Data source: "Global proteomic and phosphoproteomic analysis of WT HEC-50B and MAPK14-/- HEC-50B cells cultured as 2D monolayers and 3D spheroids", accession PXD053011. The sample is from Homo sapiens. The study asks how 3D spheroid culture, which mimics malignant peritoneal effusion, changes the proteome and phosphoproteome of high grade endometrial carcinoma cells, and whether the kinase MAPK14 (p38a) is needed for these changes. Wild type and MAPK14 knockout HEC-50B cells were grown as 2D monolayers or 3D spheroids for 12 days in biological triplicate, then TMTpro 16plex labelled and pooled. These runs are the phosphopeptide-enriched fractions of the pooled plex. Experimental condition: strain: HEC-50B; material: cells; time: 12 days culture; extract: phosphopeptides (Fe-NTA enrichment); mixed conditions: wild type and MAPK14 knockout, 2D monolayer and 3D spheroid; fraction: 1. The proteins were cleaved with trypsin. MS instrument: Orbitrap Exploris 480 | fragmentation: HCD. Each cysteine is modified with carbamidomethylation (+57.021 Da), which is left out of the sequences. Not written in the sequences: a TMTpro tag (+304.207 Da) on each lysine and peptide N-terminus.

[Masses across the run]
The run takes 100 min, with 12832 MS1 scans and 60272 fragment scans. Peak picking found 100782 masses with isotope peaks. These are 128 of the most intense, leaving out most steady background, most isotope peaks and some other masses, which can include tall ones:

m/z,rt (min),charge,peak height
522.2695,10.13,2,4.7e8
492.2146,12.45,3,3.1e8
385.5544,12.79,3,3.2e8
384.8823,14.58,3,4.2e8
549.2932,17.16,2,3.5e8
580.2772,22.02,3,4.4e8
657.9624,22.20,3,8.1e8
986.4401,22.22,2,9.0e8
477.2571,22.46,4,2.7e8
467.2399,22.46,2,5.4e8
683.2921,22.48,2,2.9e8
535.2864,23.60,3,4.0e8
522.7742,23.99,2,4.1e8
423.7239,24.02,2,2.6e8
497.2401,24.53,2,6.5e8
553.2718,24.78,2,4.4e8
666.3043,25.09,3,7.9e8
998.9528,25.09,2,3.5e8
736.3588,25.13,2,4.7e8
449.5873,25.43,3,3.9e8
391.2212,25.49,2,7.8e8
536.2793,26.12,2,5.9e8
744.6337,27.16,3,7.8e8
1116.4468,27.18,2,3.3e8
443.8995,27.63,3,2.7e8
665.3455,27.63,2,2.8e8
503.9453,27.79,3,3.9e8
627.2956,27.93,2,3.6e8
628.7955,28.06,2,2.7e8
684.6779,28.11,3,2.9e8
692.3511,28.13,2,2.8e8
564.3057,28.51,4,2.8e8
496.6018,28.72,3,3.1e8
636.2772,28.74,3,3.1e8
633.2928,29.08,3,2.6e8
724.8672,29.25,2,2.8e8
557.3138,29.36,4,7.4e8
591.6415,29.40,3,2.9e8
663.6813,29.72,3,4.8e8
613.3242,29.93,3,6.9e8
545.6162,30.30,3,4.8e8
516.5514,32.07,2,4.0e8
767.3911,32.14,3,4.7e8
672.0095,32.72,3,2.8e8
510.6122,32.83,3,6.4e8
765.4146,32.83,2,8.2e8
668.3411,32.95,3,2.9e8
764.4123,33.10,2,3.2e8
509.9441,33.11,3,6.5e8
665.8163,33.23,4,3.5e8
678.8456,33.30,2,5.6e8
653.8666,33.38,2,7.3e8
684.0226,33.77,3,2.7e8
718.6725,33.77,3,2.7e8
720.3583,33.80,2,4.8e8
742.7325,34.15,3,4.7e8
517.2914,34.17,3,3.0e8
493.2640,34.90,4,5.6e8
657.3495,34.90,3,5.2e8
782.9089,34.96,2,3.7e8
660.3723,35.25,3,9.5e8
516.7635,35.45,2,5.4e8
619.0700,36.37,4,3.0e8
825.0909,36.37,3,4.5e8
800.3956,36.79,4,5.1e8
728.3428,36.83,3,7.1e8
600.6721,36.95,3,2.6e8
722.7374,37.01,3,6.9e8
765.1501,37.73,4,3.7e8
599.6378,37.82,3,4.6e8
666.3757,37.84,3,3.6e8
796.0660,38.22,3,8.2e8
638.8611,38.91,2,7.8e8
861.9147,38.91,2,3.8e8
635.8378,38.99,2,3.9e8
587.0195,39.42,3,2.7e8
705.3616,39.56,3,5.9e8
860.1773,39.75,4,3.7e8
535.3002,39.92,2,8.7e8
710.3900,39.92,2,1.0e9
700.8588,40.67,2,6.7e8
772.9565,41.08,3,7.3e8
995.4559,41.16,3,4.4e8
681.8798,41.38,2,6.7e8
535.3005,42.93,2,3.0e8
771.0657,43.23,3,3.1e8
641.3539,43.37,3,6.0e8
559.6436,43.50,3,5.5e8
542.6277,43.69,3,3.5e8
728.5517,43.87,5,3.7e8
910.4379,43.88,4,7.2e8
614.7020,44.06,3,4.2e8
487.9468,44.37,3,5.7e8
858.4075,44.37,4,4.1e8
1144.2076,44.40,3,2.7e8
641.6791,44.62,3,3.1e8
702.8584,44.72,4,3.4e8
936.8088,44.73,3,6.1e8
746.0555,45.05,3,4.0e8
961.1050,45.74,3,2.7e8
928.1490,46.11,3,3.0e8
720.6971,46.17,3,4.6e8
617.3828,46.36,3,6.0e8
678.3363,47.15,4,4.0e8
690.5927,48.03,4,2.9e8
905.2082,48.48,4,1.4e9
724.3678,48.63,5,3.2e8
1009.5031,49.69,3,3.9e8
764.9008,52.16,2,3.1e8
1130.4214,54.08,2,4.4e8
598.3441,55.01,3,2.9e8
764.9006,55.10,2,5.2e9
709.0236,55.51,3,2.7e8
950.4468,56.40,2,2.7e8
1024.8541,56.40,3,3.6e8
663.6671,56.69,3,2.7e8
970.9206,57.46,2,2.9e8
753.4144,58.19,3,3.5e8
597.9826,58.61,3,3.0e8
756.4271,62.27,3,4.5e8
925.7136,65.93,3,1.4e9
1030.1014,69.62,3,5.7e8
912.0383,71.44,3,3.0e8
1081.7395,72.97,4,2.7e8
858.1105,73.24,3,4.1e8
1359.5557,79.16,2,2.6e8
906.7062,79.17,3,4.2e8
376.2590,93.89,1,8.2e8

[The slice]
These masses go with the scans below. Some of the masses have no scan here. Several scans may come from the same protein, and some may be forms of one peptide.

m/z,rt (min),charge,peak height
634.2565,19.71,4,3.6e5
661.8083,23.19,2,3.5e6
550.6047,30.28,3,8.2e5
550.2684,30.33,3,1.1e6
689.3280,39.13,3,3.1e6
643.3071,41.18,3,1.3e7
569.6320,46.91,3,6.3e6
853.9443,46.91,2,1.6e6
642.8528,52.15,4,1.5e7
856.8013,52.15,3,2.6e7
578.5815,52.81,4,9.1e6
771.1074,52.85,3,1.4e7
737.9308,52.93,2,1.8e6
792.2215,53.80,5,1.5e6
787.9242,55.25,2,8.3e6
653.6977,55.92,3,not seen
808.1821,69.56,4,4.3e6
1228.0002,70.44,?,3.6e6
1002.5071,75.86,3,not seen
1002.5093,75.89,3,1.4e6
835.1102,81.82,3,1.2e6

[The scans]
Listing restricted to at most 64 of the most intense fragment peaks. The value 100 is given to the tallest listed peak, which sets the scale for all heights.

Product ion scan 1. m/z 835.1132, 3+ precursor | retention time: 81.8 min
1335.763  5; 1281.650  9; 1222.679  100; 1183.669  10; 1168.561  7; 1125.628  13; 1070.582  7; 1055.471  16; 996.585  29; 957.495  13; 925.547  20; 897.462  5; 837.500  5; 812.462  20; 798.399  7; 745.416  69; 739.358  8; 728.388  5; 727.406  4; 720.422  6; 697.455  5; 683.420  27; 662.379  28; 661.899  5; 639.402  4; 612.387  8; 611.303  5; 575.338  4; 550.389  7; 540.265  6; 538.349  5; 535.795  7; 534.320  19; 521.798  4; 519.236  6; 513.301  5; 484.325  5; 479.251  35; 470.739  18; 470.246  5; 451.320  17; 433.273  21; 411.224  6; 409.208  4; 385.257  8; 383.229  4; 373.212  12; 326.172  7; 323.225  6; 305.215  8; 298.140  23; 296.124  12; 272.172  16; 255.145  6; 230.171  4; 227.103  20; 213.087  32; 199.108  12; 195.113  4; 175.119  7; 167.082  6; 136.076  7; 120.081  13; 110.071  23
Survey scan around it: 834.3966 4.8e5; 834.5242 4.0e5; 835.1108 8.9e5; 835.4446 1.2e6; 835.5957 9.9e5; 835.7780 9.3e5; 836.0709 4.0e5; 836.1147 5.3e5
Peaks accounted for:
175.119 y1
272.172 y2
385.257 y3
484.325 y4
612.387 y5
683.420 y6
812.462 y7
925.547 y8
996.585 y9
1125.628 y10
1222.679 y11
1335.763 y12
433.273 b1
534.320 b2
662.379 b3
1055.471 b6
1168.561 b7
1281.650 b8
255.145 y2-NH3
745.416 b4-H3PO4
957.495 b6-H3PO4
1070.582 b7-H3PO4
1183.669 b8-H3PO4
199.108 PE-CO internal
213.087 PD internal
227.103 PE internal
298.140 PEA internal
326.172 PDL internal
411.224 LPEA internal
540.265 PEALE internal
611.303 PEALEA internal
305.215 cleaved tag
Shortlist:
* QTQT[Phospho]PDLLPEALEAQVLPR (very high, 99%)

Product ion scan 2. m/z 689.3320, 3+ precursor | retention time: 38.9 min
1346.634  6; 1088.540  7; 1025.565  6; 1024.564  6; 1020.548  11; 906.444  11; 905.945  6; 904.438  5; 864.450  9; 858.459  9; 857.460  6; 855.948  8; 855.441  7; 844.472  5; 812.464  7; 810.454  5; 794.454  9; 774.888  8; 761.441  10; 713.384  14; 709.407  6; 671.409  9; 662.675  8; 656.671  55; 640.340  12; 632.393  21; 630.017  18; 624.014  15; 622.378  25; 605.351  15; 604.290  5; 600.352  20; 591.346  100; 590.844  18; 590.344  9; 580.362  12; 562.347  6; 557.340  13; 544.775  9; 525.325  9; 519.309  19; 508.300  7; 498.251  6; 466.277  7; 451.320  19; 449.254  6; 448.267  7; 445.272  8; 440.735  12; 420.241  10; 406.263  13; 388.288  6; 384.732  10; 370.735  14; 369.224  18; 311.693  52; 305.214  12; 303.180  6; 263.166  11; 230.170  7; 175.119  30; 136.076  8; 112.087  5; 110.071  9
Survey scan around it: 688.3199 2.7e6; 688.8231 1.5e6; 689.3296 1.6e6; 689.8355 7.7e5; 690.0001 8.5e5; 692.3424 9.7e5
Peaks accounted for:
175.119 y1
525.325 y4
263.166 y4(2+)
622.378 y5
311.693 y5(2+)
440.735 y7(2+)
498.251 y8(2+)
420.241 b1
519.309 b2
632.393 b3
761.441 b4
508.300 y4-NH3
605.351 y5-NH3
303.180 y5-NH3(2+)
604.290 y10-H3PO4(2+)
774.888 y13-H3PO4(2+)
844.472 b5-H3PO4
1088.540 b7-H3PO4
1346.634 b9-H3PO4
656.671 prec-H3PO4(3+)
448.267 PPPR internal
112.087 R-NH3 immonium
305.214 cleaved tag
Shortlist:
* DVLET[Phospho]EDEEPPPRR (very high, 99%)

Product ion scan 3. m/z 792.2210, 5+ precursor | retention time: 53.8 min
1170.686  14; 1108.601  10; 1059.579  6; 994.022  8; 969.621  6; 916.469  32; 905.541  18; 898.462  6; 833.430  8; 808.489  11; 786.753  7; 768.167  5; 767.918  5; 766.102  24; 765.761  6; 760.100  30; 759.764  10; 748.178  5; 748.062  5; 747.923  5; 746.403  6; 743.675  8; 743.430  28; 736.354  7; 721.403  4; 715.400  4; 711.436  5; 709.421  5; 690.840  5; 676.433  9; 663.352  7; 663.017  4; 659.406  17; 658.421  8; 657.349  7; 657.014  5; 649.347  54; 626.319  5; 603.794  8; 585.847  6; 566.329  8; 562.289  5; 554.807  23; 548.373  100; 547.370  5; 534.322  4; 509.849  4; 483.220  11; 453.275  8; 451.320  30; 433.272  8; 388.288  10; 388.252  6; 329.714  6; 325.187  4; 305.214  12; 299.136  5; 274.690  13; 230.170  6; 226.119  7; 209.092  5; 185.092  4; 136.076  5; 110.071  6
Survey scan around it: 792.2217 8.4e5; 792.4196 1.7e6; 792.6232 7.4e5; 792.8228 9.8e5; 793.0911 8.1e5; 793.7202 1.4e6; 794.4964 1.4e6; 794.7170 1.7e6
Peaks accounted for:
451.320 y1
548.373 y2
274.690 y2(2+)
676.433 y3
433.272 b1
534.322 b2
649.347 b3
746.403 b4
833.430 b5
658.421 y3-H2O
659.406 y3-NH3
916.469 b6-H3PO4
325.187 PLGG internal
483.220 PQQE internal
566.329 PLGGIQ internal
305.214 cleaved tag
Shortlist:
* QTDPST[Phospho]PQQESSKPLGGIQPSSQTIQPK (moderate, 65%)
* QTDPSTPQQESSKPLGGIQPS[Phospho]SQTIQPK (very low, 5%)
Same sequence; the site is what is uncertain.

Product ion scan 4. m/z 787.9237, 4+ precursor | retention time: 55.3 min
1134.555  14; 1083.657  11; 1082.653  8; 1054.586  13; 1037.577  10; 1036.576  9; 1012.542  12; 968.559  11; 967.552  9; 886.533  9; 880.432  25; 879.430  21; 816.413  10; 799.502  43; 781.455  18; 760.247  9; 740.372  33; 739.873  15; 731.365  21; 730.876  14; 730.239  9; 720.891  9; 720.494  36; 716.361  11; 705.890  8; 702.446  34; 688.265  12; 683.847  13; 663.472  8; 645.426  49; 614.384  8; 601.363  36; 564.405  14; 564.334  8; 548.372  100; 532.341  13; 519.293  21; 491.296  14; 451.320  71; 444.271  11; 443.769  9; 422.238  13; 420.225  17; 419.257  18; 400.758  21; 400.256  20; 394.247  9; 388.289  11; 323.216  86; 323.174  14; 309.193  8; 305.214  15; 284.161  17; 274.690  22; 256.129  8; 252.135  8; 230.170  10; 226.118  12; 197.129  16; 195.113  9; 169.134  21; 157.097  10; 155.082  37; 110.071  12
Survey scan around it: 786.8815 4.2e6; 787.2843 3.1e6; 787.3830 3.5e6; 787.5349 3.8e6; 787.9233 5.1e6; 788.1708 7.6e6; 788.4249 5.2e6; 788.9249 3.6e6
Peaks accounted for:
451.320 y1
548.372 y2
274.690 y2(2+)
645.426 y3
323.216 y3(2+)
702.446 y4
799.502 y5
400.256 y5(2+)
886.533 y6
443.769 y6(2+)
1082.653 y8
419.257 b1
532.341 b2
601.363 b3-H3PO4
879.430 b5-H2O
967.552 b7-H3PO4
1054.586 b8-H3PO4
1134.555 b8-H2O
155.082 GP internal
169.134 VP-CO internal
195.113 PP internal
197.129 VP internal
226.118 PQ internal
252.135 GPP internal
256.129 PAS internal
284.161 PVS internal
323.174 PPQ internal
420.225 PPPQ internal
422.238 PPQV internal
519.293 PPPQV internal
305.214 cleaved tag
968.559 b7-H3PO4 iso1
Shortlist:
* NLS[Phospho]PTPASPNQGPPPQVPVSPGPPK (very high, 98%)

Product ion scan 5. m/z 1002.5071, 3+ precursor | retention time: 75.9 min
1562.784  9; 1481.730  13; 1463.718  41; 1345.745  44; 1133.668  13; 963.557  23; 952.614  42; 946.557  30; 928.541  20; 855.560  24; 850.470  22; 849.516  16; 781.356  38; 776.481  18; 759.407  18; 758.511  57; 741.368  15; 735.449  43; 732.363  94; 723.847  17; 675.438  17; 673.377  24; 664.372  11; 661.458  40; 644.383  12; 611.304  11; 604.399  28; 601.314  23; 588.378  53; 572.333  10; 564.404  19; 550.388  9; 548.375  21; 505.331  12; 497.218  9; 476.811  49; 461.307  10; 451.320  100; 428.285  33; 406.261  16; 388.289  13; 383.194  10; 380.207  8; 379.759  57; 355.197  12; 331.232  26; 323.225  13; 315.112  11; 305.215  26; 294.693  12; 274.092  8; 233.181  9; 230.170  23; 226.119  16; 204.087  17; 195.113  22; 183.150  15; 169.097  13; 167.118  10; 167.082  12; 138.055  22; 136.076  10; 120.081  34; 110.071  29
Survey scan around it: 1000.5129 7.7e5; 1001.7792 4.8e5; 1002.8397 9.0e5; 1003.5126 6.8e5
Peaks accounted for:
451.320 y1
588.378 y2
294.693 y2(2+)
735.449 y3
850.470 y4
963.557 y5
1133.668 y7
1345.745 y9
673.377 y9(2+)
723.847 b10(2+)
781.356 b11(2+)
664.372 y9-H2O(2+)
644.383 b4-H3PO4
759.407 b5-H3PO4
380.207 b5-H3PO4(2+)
601.314 b9-H3PO4(2+)
1463.718 b11-H3PO4
732.363 b11-H3PO4(2+)
1562.784 b12-H3PO4
383.194 PDGI internal
611.304 PDGILD internal
110.071 H immonium
120.081 F immonium
305.215 cleaved tag
Shortlist:
* RGGS[Phospho]DTNLNFDVPDGILDFHK (very high, 98%)

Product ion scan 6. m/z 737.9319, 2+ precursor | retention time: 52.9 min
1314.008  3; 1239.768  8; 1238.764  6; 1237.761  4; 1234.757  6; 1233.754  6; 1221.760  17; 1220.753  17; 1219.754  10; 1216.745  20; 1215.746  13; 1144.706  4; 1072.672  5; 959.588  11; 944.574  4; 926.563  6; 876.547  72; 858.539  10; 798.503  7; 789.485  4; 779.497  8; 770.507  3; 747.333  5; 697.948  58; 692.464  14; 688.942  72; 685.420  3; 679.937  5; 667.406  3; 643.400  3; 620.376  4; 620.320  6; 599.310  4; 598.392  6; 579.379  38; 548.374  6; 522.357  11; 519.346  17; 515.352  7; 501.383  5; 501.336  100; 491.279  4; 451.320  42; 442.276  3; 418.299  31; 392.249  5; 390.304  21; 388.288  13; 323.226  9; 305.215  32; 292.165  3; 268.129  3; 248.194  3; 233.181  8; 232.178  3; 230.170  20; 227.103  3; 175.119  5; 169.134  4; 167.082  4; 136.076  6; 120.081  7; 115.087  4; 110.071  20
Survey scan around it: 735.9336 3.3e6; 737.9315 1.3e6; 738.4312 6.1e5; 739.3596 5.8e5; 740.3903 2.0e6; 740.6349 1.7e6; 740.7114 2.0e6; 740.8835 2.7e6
Peaks accounted for:
451.320 y1
522.357 y2
579.379 y3
692.464 y4
779.497 y5
876.547 y6
418.299 b1
599.310 b2
858.539 y6-H2O
959.588 y7-H3PO4
501.336 b2-H3PO4
598.392 b3-H3PO4
685.420 b4-H3PO4
798.503 b5-H3PO4
926.563 b7-H3PO4
390.304 a1
688.942 prec-H3PO4(2+)
305.215 cleaved tag
Shortlist:
* LT[Phospho]PSIGAK (very high, 99%)

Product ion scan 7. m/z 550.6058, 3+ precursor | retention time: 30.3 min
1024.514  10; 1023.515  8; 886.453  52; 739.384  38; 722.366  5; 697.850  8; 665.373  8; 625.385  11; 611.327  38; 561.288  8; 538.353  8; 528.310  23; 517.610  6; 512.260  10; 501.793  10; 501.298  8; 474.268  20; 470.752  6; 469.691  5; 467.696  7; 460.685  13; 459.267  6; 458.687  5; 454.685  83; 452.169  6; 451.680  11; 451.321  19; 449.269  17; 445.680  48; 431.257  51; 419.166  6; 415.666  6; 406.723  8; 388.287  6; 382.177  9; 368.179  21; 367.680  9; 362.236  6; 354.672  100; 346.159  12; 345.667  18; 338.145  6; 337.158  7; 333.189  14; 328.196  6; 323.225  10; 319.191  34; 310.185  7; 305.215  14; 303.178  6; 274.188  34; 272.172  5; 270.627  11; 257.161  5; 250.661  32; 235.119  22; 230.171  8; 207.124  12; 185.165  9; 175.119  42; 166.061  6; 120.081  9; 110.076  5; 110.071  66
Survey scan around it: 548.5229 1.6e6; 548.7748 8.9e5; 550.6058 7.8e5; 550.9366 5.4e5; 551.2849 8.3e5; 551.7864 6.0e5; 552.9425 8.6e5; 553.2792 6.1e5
Peaks accounted for:
175.119 y1
274.188 y2
474.268 y4
611.327 y5
739.384 y6
886.453 y7
1023.515 y8
512.260 y8(2+)
362.236 b1
382.177 b4(2+)
257.161 y2-NH3
431.257 b2-H3PO4
528.310 b3-H3PO4
665.373 b4-H3PO4
333.189 b4-H3PO4(2+)
406.723 b5-H3PO4(2+)
470.752 b6-H3PO4(2+)
517.610 prec-H3PO4(3+)
207.124 PH-CO internal
235.119 PH internal
338.145 HAE internal
110.071 H immonium
120.081 F immonium
305.215 cleaved tag
1024.514 y8 iso1
Shortlist:
* GS[Phospho]PHFQHAEVR selected as M+1 (very high, 99%)

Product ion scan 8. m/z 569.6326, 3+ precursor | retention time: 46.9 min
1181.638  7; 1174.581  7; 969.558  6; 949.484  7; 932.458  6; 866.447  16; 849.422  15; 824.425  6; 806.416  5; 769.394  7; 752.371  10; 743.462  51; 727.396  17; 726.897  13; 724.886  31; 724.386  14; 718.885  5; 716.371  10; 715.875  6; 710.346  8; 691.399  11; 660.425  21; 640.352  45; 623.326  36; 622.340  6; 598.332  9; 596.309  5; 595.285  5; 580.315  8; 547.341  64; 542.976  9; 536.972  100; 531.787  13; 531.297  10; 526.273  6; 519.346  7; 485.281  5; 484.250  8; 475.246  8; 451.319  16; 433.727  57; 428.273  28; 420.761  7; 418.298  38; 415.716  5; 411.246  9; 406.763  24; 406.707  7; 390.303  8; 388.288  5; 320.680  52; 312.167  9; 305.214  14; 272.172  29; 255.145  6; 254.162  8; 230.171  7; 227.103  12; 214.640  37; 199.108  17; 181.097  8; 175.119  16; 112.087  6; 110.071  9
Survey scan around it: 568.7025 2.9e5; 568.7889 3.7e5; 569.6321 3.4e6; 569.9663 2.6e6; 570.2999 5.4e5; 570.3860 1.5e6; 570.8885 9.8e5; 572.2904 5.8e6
Peaks accounted for:
175.119 y1
272.172 y2
428.273 y3
214.640 y3(2+)
640.352 y5
320.680 y5(2+)
769.394 y6
866.447 y7
433.727 y7(2+)
418.298 b1
547.341 b2
660.425 b3
254.162 y2-H2O
255.145 y2-NH3
411.246 y3-NH3
526.273 y4-NH3
622.340 y5-H2O
623.326 y5-NH3
312.167 y5-NH3(2+)
752.371 y6-NH3
849.422 y7-NH3
949.484 y8-H3PO4
475.246 y8-H3PO4(2+)
531.787 y9-H3PO4(2+)
596.309 y10-H3PO4(2+)
743.462 b4-H3PO4
969.558 b6-H3PO4
1181.638 b8-H3PO4
390.303 a1
519.346 a2
536.972 prec-H3PO4(3+)
199.108 PE-CO internal
227.103 PE internal
595.285 PEPDR internal
112.087 R-NH3 immonium
305.214 cleaved tag
Shortlist:
* LELT[Phospho]PEPDRPR (very high, 99%)

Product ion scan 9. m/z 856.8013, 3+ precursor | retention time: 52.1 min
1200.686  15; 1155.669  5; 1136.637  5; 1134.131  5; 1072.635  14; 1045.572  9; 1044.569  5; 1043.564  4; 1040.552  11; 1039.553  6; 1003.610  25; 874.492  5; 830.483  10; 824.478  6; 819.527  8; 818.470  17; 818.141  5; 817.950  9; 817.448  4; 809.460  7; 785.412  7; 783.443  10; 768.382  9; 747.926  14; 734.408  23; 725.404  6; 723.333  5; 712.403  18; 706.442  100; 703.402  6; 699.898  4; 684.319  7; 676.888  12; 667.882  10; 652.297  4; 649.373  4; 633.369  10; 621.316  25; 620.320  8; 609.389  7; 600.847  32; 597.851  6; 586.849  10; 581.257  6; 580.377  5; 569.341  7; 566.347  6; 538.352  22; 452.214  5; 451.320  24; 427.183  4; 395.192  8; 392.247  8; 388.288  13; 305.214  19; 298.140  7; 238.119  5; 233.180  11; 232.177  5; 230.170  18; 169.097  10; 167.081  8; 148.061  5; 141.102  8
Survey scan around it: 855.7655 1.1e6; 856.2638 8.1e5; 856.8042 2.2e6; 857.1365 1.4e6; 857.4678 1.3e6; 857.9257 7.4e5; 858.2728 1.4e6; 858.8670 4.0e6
Peaks accounted for:
451.320 y1
538.352 y2
609.389 y3
706.442 y4
819.527 y5
1003.610 y7
392.247 b1
621.316 b4
768.382 b5
1200.686 b6
600.847 b6(2+)
649.373 b7(2+)
699.898 b8(2+)
1072.635 y8-H3PO4
734.408 b9-H3PO4(2+)
141.102 PA-CO internal
169.097 PA internal
580.377 FK internal
305.214 cleaved tag
Shortlist:
* SGGDFKPTS[Phospho]PSLPASK (very high, 99%)

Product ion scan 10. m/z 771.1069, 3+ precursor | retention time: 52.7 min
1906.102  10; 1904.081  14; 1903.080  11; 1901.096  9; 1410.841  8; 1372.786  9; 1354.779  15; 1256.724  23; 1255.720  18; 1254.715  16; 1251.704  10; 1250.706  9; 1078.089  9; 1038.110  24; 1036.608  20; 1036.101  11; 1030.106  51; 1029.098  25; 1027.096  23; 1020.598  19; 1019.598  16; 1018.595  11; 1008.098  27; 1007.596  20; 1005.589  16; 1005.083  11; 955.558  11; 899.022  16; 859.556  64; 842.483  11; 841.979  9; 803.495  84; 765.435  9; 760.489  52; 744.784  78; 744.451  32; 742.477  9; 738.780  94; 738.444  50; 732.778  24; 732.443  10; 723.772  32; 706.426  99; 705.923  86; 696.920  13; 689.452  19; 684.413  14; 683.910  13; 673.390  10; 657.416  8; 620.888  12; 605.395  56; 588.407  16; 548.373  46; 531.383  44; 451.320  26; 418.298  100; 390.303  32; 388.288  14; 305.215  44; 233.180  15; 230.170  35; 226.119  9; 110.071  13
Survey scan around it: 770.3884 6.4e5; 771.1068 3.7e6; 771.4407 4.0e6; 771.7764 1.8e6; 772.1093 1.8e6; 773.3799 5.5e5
Peaks accounted for:
451.320 y1
548.373 y2
605.395 y3
803.495 y5
418.298 b1
531.383 b2
588.407 b3
689.452 b4
760.489 b5
859.556 b6
620.888 b9(2+)
1354.779 y10-H3PO4
841.979 y14-H3PO4(2+)
742.477 b5-H2O
1410.841 b11-H3PO4
705.923 b11-H3PO4(2+)
390.303 a1
738.444 prec-H3PO4(3+)
765.435 prec-NH3(3+)
226.119 PQ internal
305.215 cleaved tag
706.426 b11-H3PO4(2+) iso1
738.780 prec-H3PO4(3+) iso1
842.483 y14-H3PO4(2+) iso1
Shortlist:
* LIGTAVPQRTS[Phospho]PTGPK (high, 90%)
* LIGTAVPQRT[Phospho]SPTGPK (very low, 5%)
Same sequence; the site is what is uncertain.

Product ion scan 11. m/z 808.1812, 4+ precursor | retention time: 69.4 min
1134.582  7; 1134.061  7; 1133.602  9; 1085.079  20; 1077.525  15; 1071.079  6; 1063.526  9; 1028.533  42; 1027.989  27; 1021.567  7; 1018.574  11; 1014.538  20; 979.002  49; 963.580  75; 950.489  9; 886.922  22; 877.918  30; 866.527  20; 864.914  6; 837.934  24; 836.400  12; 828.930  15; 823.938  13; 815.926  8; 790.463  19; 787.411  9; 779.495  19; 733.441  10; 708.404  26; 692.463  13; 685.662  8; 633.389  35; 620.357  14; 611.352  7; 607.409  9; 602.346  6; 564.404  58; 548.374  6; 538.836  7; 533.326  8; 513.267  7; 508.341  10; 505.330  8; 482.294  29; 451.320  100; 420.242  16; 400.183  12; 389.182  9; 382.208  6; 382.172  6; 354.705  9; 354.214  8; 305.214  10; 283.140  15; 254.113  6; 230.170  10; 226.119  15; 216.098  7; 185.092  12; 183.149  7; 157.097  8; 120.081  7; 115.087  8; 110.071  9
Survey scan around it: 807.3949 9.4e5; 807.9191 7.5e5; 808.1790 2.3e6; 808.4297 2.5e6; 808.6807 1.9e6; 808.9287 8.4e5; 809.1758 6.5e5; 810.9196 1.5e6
Peaks accounted for:
451.320 y1
564.404 y2
692.463 y3
779.495 y4
866.527 y5
963.580 y6
482.294 y6(2+)
538.836 y7(2+)
420.242 b1
533.326 b2
620.357 b3
733.441 b4
790.463 b5
1018.574 b7
1133.602 b8
836.400 b12(2+)
886.922 b13(2+)
1027.989 b16(2+)
1077.525 b17(2+)
1134.061 b18(2+)
602.346 b3-H2O
787.411 b12-H3PO4(2+)
837.934 b13-H3PO4(2+)
877.918 b13-H2O(2+)
950.489 b15-H3PO4(2+)
979.002 b16-H3PO4(2+)
1028.533 b17-H3PO4(2+)
1085.079 b18-H3PO4(2+)
505.330 a2
157.097 GV internal
185.092 PS internal
216.098 TN internal
226.119 PQ internal
283.140 PQG internal
382.208 PQGV internal
400.183 PSSQ internal
513.267 PSSQL internal
305.214 cleaved tag
Shortlist:
* DLSLGLDDS[Phospho]RTNTPQGVLPSSQLK (moderate, 70%)
* DLSLGLDDSRT[Phospho]NTPQGVLPSSQLK (very low, 25%)
Same sequence; the site is what is uncertain.

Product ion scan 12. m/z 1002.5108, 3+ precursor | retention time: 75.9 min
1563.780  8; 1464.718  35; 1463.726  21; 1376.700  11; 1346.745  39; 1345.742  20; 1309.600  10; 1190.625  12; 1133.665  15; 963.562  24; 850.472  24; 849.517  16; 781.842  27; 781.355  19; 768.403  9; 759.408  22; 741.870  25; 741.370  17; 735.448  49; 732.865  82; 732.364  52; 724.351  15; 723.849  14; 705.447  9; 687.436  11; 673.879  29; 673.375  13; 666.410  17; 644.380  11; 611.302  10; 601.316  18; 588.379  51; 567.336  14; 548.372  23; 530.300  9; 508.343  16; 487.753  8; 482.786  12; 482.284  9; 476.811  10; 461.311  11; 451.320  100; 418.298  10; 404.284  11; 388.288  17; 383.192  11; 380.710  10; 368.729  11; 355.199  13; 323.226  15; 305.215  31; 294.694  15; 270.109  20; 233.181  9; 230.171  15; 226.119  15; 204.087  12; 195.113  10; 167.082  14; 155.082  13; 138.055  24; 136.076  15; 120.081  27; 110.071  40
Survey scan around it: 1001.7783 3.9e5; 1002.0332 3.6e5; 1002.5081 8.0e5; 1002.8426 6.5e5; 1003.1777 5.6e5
The same precursor as scan 5 and at about the same time. Shared peaks include scan 5's y2, y2(2+), y3, y4, y5, y7, y9 and y9(2+).
Peaks accounted for:
451.320 y1
588.379 y2
294.694 y2(2+)
735.448 y3
850.472 y4
963.562 y5
482.284 y5(2+)
1133.665 y7
567.336 y7(2+)
1345.742 y9
673.375 y9(2+)
461.311 b1
781.355 b11(2+)
644.380 b4-H3PO4
724.351 b4-H2O
759.408 b5-H3PO4
487.753 b7-H3PO4(2+)
601.316 b9-H3PO4(2+)
1463.726 b11-H3PO4
732.364 b11-H3PO4(2+)
270.109 PDG internal
383.192 PDGI internal
611.302 PDGILD internal
110.071 H immonium
120.081 F immonium
305.215 cleaved tag
732.865 b11-H3PO4(2+) iso1
1464.718 b11-H3PO4 iso1
Shortlist:
* RGGS[Phospho]DTNLNFDVPDGILDFHK (moderate, 75%)
* RGGSDT[Phospho]NLNFDVPDGILDFHK (very low, 10%)
Same sequence; the site is what is uncertain.

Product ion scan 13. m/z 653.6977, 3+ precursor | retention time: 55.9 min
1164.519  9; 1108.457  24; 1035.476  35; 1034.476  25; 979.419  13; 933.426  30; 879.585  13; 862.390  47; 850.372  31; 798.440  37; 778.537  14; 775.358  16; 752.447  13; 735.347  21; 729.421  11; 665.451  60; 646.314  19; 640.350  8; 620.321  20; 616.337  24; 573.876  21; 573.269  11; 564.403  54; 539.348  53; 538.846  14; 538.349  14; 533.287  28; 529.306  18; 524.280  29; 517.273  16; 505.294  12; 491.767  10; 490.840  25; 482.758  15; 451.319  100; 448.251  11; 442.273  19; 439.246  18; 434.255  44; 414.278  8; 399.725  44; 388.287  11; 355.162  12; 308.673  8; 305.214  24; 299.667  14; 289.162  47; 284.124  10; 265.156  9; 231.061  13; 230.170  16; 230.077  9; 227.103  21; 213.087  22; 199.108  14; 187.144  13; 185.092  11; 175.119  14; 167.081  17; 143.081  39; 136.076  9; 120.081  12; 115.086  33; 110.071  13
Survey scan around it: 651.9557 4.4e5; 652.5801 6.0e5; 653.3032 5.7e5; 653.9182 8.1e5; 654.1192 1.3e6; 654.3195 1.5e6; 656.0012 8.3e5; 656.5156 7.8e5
Peaks accounted for:
451.319 y1
564.403 y2
665.451 y3
778.537 y4
879.585 y5
442.273 b1
529.306 b2
265.156 b2(2+)
616.337 b3
308.673 b3(2+)
729.421 b4
299.667 b3-H2O(2+)
798.440 b5-H3PO4
399.725 b5-H3PO4(2+)
448.251 b6-H3PO4(2+)
491.767 b7-H3PO4(2+)
414.278 a1
110.071 H immonium
305.214 cleaved tag
Shortlist:
* HSSIS[Phospho]PSTLTLK (very high, 99%)

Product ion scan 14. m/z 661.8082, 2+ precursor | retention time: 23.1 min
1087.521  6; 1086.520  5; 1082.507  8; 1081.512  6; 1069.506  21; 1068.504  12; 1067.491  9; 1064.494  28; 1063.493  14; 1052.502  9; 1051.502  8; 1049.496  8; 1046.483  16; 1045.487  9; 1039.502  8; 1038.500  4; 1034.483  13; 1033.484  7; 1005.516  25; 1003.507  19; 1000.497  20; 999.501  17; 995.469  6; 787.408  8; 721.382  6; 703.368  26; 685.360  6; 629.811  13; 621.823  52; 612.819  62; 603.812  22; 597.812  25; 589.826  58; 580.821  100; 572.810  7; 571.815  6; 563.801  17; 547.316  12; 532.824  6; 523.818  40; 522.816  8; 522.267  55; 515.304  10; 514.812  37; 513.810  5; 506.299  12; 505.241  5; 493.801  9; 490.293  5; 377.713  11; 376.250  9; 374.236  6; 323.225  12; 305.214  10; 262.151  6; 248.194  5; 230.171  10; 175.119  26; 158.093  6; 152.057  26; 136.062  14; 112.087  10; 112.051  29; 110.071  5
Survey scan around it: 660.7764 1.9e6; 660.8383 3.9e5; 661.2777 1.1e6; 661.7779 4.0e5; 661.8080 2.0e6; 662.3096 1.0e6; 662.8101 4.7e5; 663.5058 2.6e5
Peaks accounted for:
175.119 y1
262.151 y2
522.267 y4
376.250 b1
490.293 b3
547.316 b4
158.093 y1-NH3
505.241 y4-NH3
703.368 b6-H3PO4
612.819 prec-H3PO4(2+)
112.087 R-NH3 immonium
305.214 cleaved tag
Shortlist:
* AGGGSS[Phospho]PYSR (high, 85%)
* AGGGS[Phospho]SPYSR (very low, 15%)
Same sequence; the site is what is uncertain.

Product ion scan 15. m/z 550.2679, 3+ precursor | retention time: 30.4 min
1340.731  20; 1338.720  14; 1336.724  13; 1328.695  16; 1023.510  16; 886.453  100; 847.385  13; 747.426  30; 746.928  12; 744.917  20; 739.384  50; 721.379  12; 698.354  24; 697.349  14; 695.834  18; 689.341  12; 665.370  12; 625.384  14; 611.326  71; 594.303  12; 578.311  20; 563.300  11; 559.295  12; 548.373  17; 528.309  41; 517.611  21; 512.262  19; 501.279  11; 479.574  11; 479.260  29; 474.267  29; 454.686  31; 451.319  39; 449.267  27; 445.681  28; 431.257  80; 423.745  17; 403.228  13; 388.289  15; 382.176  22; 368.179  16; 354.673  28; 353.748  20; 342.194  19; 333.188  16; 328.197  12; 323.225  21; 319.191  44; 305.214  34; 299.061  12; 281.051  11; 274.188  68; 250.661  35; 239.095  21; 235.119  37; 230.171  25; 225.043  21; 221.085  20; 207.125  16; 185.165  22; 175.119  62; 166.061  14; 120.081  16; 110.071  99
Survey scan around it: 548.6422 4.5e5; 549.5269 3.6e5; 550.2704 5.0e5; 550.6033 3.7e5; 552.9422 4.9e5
Peaks accounted for:
175.119 y1
274.188 y2
403.228 y3
474.267 y4
611.326 y5
739.384 y6
886.453 y7
1023.510 y8
512.262 y8(2+)
382.176 b4(2+)
594.303 y5-NH3
721.379 y6-H2O
431.257 b2-H3PO4
528.309 b3-H3PO4
665.370 b4-H3PO4
333.188 b4-H3PO4(2+)
517.611 prec-H3PO4(3+)
207.125 PH-CO internal
235.119 PH internal
110.071 H immonium
120.081 F immonium
305.214 cleaved tag
Shortlist:
* GS[Phospho]PHFQHAEVR (very high, 99%)

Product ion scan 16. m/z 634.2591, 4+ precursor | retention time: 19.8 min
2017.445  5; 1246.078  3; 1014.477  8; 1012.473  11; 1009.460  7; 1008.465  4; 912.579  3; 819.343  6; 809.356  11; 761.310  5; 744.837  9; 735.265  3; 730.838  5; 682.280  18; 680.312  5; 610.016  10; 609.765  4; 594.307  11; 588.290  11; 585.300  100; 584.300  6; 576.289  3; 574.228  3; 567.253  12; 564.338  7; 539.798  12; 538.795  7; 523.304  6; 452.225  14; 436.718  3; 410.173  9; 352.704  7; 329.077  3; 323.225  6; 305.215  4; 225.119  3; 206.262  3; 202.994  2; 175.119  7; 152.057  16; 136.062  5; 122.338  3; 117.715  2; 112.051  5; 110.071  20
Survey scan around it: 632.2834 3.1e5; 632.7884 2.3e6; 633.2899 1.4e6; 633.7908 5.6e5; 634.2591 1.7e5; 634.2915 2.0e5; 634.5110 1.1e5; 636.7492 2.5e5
Peaks accounted for:
175.119 y1
452.225 y4
567.253 y5
682.280 y6
819.343 y7
410.173 y7(2+)
352.704 b3(2+)
588.290 b7(2+)
680.312 b9-H3PO4(2+)
744.837 b10-H3PO4(2+)
809.356 b11-H3PO4(2+)
609.765 prec-H3PO4(4+)
110.071 H immonium
305.215 cleaved tag
Shortlist:
* RQDNQNDDS[Phospho]EEHDDGGYR (very high, 99%)

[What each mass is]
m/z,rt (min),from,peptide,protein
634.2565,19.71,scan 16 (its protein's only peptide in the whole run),RQDNQNDDS[Phospho]EEHDDGGYR,TRMT13 (rests on one peptide)
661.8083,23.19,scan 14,AGGGSS[Phospho]PYSR (site uncertain),CDK13
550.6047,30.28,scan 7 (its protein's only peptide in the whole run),GS[Phospho]PHFQHAEVR selected as M+1,AMOTL2 (rests on one peptide)
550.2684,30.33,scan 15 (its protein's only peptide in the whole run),GS[Phospho]PHFQHAEVR,AMOTL2 (rests on one peptide)
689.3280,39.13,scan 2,DVLET[Phospho]EDEEPPPRR,CIZ1
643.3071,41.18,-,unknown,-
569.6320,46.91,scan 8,LELT[Phospho]PEPDRPR,CDK13
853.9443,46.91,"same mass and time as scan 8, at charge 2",LELT[Phospho]PEPDRPR,CDK13
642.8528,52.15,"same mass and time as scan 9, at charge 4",SGGDFKPTS[Phospho]PSLPASK,KIAA1217
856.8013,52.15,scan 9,SGGDFKPTS[Phospho]PSLPASK,KIAA1217
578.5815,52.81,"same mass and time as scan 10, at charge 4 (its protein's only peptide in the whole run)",LIGTAVPQRTS[Phospho]PTGPK (site uncertain),MAPRE3 (rests on one peptide)
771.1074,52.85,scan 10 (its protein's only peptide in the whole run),LIGTAVPQRTS[Phospho]PTGPK (site uncertain),MAPRE3 (rests on one peptide)
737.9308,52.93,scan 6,LT[Phospho]PSIGAK,CDK13
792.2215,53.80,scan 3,QTDPST[Phospho]PQQESSKPLGGIQPSSQTIQPK (uncertain),"CDK13, if the peptide is right"
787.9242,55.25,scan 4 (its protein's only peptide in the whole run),NLS[Phospho]PTPASPNQGPPPQVPVSPGPPK,LNPK (rests on one peptide)
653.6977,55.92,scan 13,HSSIS[Phospho]PSTLTLK,CDK13
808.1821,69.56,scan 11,DLSLGLDDS[Phospho]RTNTPQGVLPSSQLK (site uncertain),CDK13
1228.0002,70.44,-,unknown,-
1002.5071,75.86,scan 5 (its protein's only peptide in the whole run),RGGS[Phospho]DTNLNFDVPDGILDFHK,TMCC3 (rests on one peptide)
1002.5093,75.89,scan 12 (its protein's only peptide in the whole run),RGGS[Phospho]DTNLNFDVPDGILDFHK (site uncertain),TMCC3 (rests on one peptide)
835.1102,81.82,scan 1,QTQT[Phospho]PDLLPEALEAQVLPR,CIZ1

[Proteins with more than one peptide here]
- Scans 1 and 2: 2 peptides of Cip1-interacting zinc finger protein (CIZ1, Q9ULV3). These scans cover residues 292-310 and 641-654 of its 898 residues.
- Scans 6, 8, 11, 13 and 14: 5 peptides of Cyclin-dependent kinase 13 (CDK13, Q14004). These scans cover residues 344-353, 435-446, 587-594, 1046-1069 and 1243-1253 of its 1512 residues. Scan 3 may belong here too.